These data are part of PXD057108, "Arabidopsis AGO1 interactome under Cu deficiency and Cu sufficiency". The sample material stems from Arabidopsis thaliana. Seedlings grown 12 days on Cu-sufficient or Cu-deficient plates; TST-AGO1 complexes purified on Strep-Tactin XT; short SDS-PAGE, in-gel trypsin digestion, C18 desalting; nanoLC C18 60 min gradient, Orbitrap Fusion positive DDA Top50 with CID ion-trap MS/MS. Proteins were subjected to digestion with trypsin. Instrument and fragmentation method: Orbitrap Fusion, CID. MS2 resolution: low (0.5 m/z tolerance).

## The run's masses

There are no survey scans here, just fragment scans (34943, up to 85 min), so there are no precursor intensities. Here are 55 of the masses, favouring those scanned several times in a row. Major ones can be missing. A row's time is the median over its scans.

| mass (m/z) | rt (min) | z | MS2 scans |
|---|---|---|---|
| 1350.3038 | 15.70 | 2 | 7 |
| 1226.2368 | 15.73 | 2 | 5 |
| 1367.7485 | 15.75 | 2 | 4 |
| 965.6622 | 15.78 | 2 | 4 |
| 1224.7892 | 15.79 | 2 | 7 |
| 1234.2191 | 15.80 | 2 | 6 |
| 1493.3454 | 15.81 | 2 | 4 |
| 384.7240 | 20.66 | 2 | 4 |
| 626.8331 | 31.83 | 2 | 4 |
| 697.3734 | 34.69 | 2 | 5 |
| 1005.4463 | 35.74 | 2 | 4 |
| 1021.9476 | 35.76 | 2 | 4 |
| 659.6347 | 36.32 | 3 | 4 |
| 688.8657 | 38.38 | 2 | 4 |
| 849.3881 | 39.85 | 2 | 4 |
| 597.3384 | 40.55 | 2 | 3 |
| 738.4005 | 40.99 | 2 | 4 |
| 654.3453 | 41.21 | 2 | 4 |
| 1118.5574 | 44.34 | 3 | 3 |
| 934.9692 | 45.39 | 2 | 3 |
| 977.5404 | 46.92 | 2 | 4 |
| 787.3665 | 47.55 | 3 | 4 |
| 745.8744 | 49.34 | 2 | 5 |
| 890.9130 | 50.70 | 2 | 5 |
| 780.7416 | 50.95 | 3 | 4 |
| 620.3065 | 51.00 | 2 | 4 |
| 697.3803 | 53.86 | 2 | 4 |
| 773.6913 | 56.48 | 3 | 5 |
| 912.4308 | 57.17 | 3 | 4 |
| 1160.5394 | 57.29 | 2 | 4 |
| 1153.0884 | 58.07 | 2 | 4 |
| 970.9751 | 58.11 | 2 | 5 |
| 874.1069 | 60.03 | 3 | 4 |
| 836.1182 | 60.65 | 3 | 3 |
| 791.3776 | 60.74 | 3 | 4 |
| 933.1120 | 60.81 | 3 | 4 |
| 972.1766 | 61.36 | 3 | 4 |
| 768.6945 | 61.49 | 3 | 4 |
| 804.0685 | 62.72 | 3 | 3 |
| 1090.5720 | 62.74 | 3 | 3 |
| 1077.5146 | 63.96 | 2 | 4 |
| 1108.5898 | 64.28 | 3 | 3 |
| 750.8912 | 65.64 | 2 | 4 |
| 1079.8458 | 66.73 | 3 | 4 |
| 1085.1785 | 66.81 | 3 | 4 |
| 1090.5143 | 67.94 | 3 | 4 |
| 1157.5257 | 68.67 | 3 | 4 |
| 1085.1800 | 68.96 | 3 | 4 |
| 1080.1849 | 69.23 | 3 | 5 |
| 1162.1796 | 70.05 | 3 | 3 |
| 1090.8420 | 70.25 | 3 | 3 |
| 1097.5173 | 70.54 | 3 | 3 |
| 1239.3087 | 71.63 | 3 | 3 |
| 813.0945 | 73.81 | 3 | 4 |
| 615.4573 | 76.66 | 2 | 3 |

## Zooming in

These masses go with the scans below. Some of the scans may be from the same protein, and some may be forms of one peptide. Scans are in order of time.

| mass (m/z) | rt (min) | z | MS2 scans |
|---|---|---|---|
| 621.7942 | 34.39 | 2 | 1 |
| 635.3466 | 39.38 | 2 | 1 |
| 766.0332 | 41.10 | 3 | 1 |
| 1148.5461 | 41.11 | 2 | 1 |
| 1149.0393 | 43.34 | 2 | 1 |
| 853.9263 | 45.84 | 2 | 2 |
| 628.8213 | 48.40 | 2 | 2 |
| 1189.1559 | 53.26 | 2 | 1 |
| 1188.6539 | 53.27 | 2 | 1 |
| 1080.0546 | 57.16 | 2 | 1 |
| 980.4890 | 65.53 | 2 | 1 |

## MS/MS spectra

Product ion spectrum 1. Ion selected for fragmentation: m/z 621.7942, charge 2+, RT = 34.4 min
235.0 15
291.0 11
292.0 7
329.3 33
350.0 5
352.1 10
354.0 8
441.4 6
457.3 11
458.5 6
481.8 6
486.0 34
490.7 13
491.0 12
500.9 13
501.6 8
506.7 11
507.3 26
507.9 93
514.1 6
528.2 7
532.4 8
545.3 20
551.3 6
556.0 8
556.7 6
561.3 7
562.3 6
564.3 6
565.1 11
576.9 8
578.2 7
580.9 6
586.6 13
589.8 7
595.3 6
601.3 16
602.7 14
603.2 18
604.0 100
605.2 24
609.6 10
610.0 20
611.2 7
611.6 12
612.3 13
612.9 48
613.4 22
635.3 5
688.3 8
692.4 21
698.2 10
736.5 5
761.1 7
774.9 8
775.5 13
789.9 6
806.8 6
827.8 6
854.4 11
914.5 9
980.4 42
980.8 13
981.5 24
Peak identities: {"329.3": "y3", "545.3": "y5", "692.4": "y6", "980.4": "y9", "490.7": "y9²⁺", "551.3": "b5", "914.5": "b8", "528.2": "y5-NH3", "612.9": "precursor-H2O²⁺"}
Candidate peptides:
  YVSSNFSEPGR | confident
Source protein: Autophagy-related protein 13a (ATG13A, Q9SCK0)

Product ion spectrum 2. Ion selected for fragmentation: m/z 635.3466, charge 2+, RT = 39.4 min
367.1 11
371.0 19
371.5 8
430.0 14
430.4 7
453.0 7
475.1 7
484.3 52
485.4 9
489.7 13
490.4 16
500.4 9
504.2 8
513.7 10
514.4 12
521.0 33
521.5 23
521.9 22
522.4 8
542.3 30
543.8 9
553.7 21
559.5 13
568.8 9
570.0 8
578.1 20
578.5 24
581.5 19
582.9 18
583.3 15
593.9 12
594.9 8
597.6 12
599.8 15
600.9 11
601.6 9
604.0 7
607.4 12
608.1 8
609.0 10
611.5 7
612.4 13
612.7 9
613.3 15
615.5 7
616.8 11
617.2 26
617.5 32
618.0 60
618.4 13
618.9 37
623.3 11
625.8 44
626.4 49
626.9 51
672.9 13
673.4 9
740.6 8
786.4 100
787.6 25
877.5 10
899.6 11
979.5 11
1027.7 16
Peak identities: {"786.4": "y8", "899.6": "y9", "1027.7": "y10", "514.4": "y10²⁺", "578.5": "y11²⁺", "371.0": "b3", "484.3": "b4", "581.5": "b5", "615.5": "y6-NH3", "877.5": "b9-H2O", "626.4": "precursor-H2O²⁺", "485.4": "b4 isotope", "787.6": "y8 isotope"}
Candidate peptides:
  NQQLPGSAVDIK | fairly confident
Source protein: Transcriptional corepressor LEUNIG (LUG, Q9FUY2)

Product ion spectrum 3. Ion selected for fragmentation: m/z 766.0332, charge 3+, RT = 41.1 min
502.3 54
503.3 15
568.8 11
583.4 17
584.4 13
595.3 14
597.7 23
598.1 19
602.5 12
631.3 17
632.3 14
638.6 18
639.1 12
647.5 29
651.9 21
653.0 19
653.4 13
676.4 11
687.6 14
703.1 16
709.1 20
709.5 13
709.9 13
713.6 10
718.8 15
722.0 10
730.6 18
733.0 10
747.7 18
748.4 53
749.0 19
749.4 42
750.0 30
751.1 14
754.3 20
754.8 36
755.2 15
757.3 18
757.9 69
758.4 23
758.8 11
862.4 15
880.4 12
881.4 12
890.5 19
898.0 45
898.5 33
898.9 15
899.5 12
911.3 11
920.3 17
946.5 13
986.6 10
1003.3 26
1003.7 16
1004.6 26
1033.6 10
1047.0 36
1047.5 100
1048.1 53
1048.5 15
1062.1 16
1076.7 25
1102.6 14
Peak identities: {"502.3": "y4", "631.3": "y5", "1003.3": "y9", "1102.6": "y10", "597.7": "b13²⁺", "647.5": "b14²⁺", "733.0": "b16²⁺", "898.0": "b19²⁺", "946.5": "y8 or b20²⁺", "503.3": "y4 isotope"}
Candidate peptides:
  DGSHLANGSANGLVGNNSEPVMR | fairly confident
Source protein: Transcriptional corepressor LEUNIG (LUG, Q9FUY2)

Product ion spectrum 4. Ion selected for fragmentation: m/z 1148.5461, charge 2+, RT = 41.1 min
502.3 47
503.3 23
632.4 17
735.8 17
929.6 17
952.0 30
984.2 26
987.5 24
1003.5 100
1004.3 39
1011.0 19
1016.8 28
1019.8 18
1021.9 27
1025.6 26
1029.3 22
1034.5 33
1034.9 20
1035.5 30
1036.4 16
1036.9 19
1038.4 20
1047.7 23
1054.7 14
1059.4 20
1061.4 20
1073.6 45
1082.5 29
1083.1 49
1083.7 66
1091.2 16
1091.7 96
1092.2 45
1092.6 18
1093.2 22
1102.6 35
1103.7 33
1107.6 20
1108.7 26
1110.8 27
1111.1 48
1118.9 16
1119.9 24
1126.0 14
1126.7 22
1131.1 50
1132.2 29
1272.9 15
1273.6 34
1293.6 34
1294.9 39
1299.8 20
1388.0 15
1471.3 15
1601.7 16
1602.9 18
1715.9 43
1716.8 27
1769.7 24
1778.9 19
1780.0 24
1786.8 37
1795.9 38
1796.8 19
Same neutral mass as scan 3, at another charge and at about the same time. Shared peaks include that scan's y4, y9 and y10.
Peak identities: {"502.3": "y4", "1003.5": "y9", "1102.6": "y10", "1601.7": "y16", "1715.9": "y17", "1786.8": "y18", "1091.2": "y22²⁺", "1293.6": "b14", "1602.9": "y16 isotope", "1716.8": "y17 isotope"}
Candidate peptides:
  DGSHLANGSANGLVGNNSEPVMR | fairly confident
Source protein: Transcriptional corepressor LEUNIG (LUG, Q9FUY2)

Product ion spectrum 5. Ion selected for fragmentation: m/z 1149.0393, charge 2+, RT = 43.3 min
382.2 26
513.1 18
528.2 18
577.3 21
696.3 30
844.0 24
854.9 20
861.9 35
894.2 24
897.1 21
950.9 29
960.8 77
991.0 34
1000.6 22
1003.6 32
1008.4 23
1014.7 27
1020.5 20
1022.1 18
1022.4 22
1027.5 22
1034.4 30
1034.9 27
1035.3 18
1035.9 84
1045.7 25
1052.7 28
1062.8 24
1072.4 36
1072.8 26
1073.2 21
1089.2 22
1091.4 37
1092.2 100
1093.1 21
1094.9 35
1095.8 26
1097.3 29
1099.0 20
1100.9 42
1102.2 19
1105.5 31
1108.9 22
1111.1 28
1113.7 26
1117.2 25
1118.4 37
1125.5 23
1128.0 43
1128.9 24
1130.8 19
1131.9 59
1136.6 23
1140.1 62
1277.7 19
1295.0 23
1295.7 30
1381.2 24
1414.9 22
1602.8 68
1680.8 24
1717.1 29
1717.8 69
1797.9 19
Peak identities: {"1003.6": "y9", "1717.1": "y17", "696.3": "b7", "1277.7": "b14-NH3", "1140.1": "precursor-H2O²⁺"}
Candidate peptides:
  DGSHLAN[Deamidated]GSANGLVGNNSEPVMR | doubtful
  DGSHLANGSAN[Deamidated]GLVGNNSEPVMR | doubtful
Too few site-determining ions to place the modification firmly.
Source protein: Transcriptional corepressor LEUNIG (LUG, Q9FUY2), if the peptide is right

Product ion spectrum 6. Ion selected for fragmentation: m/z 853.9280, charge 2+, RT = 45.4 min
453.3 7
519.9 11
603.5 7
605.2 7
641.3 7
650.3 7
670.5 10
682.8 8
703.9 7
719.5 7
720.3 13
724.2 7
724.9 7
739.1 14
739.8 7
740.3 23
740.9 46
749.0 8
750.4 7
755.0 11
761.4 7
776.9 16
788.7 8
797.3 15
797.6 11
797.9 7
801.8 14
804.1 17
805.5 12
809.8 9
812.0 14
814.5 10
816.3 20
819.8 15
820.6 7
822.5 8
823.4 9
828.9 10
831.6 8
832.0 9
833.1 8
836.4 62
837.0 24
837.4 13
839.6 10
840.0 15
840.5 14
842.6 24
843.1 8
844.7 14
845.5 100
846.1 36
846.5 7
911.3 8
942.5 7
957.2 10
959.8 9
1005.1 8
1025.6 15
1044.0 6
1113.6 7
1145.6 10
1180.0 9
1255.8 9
Peak identities: {"1025.6": "y8", "453.3": "b4"}
Candidate peptides:
  HSEVAASYIETQMIK | fairly confident
Source protein: Transcriptional corepressor LEUNIG (LUG, Q9FUY2)

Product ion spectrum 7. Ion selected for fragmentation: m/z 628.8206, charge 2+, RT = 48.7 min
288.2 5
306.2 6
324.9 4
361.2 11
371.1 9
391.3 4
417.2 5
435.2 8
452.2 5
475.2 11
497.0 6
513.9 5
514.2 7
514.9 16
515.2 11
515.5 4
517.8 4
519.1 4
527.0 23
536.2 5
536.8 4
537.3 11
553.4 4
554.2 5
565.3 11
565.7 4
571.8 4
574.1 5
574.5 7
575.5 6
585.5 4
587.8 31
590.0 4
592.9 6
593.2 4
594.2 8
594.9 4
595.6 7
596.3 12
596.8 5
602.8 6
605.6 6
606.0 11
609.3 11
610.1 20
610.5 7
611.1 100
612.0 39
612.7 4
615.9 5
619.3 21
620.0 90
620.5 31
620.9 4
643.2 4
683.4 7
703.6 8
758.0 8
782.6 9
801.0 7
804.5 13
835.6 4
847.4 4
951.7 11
Peak identities: {"361.2": "y3", "475.2": "y4", "574.5": "y5", "703.6": "y6", "804.5": "y7", "951.7": "y8", "527.0": "y9²⁺", "306.2": "b3", "683.4": "b6", "782.6": "b7", "288.2": "b3-H2O", "435.2": "b4-H2O", "620.0": "precursor-H2O²⁺"}
Candidate peptides:
  GFTFTEVNSVR | confident
Source protein: Transcriptional corepressor LEUNIG (LUG, Q9FUY2)

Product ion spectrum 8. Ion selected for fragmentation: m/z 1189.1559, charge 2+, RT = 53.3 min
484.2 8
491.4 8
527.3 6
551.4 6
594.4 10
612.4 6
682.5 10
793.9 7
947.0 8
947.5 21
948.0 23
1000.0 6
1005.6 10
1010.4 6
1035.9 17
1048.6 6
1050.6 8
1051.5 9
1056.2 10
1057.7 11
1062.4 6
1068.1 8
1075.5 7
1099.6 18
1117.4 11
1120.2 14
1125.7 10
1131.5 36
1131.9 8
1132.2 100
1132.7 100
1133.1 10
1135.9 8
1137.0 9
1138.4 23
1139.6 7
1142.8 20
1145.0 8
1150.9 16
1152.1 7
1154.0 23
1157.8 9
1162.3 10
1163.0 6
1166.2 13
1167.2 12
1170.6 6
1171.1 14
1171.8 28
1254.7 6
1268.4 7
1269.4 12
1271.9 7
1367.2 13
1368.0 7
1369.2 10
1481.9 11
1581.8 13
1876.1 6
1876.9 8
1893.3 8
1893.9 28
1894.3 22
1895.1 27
Peak identities: {"682.5": "y6", "1125.7": "y10", "1481.9": "y13", "1893.3": "y18", "947.0": "y18²⁺", "1131.5": "y21²⁺", "484.2": "b4", "1010.4": "b10", "1876.1": "y18-NH3", "1876.9": "y18-NH3 isotope"}
Candidate peptides:
  NQQLPGSAVDIKSEINPVLTPR with an M+1 precursor | tentative
Source protein: Transcriptional corepressor LEUNIG (LUG, Q9FUY2), if the peptide is right

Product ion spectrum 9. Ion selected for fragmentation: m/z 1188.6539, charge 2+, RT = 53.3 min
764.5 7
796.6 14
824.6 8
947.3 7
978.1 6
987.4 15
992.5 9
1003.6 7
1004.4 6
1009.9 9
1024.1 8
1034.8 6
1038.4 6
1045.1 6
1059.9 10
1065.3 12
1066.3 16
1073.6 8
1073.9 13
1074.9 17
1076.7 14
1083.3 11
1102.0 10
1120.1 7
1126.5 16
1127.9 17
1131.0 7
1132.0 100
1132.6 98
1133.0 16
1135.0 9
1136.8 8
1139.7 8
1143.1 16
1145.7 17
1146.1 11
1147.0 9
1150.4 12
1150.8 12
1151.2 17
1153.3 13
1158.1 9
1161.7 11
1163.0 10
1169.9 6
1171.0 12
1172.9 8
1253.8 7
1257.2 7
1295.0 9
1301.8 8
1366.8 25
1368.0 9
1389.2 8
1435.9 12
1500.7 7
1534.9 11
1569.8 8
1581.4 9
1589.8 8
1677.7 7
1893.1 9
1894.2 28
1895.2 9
Peak identities: {"1038.4": "y9", "1253.8": "y11", "1366.8": "y12", "1893.1": "y18", "947.3": "y18²⁺", "1003.6": "y19²⁺", "1132.0": "y21²⁺", "992.5": "b10-H2O", "796.6": "y7 or b8", "1368.0": "y12 isotope"}
Candidate peptides:
  NQQLPGSAVDIKSEINPVLTPR | fairly confident
Source protein: Transcriptional corepressor LEUNIG (LUG, Q9FUY2)

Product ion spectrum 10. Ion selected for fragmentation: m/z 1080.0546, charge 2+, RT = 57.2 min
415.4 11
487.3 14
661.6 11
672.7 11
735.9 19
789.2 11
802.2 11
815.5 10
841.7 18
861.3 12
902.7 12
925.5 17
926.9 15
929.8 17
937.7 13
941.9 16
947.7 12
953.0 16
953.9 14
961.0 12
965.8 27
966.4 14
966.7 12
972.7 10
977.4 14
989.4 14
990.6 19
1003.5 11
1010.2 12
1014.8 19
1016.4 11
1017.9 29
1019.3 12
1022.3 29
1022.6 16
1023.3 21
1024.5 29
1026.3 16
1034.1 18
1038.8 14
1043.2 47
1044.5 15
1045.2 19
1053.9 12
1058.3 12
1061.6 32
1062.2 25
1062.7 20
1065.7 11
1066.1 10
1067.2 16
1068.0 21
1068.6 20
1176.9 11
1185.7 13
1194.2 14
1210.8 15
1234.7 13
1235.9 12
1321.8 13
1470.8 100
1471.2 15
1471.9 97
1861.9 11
Peak identities: {"487.3": "y5", "925.5": "y8", "1210.8": "y11", "1470.8": "y13", "735.9": "y13²⁺", "1044.5": "y18²⁺", "1234.7": "b11", "989.4": "b9-NH3", "661.6": "a6", "1235.9": "b11 isotope"}
Candidate peptides:
  AKVNYLPYGIDYFQGPTGR | fairly confident
Source protein: GDSL esterase/lipase At4g30140 (At4g30140, Q9SZW7)

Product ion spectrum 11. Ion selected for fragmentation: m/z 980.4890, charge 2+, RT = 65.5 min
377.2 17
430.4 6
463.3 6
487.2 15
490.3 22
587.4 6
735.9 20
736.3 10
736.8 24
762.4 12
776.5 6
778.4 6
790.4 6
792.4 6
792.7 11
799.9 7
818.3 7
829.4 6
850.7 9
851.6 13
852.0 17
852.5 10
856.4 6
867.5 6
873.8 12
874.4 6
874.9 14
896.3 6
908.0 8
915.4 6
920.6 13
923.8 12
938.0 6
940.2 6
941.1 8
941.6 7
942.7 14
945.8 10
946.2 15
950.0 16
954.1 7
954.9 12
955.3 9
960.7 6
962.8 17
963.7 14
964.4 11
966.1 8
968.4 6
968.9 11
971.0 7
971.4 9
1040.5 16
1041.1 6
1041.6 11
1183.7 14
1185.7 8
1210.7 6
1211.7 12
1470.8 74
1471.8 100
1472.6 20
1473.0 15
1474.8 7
Against scan 10, this peptide measures about 199.13 Da lighter. The peaks in common include that scan's y5, y11, y13 and y13²⁺.
Peak identities: {"430.4": "y4", "487.2": "y5", "762.4": "y7", "463.3": "y8²⁺", "1040.5": "y9", "1210.7": "y11", "1470.8": "y13", "735.9": "y13²⁺", "792.7": "y14²⁺", "377.2": "b3", "490.3": "b4", "587.4": "b5", "920.6": "b8", "790.4": "b7-NH3", "971.4": "precursor-H2O²⁺"}
Candidate peptides:
  VNYLPYGIDYFQGPTGR | confident
Source protein: GDSL esterase/lipase At4g30140 (At4g30140, Q9SZW7)

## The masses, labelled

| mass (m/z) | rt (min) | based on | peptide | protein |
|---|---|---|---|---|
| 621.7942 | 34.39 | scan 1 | YVSSNFSEPGR | ATG13A |
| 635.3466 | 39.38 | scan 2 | NQQLPGSAVDIK | LUG |
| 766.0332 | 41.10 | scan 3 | DGSHLANGSANGLVGNNSEPVMR | LUG |
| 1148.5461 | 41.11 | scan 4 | DGSHLANGSANGLVGNNSEPVMR | LUG |
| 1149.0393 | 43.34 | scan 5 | DGSHLAN[Deamidated]GSANGLVGNNSEPVMR (only a guess) | LUG, if the peptide is right |
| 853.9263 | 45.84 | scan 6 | HSEVAASYIETQMIK | LUG |
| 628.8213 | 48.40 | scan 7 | GFTFTEVNSVR | LUG |
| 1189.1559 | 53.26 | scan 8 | NQQLPGSAVDIKSEINPVLTPR with an M+1 precursor (uncertain) | LUG, if the peptide is right |
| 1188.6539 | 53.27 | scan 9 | NQQLPGSAVDIKSEINPVLTPR | LUG |
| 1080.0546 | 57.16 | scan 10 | AKVNYLPYGIDYFQGPTGR | At4g30140 |
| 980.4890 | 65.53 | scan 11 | VNYLPYGIDYFQGPTGR | At4g30140 |

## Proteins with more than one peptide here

- Scans 2, 3, 4, 6, 7 and 9: 5 peptides of Transcriptional corepressor LEUNIG (LUG, Q9FUY2). These scans cover residues 71-85, 187-209, 289-310 and 638-648 of its 931 residues. Scans 5 and 8 may belong here too.
- Scans 10 and 11: 2 peptides of GDSL esterase/lipase At4g30140 (At4g30140, Q9SZW7). These scans cover residues 54-72 of its 348 residues.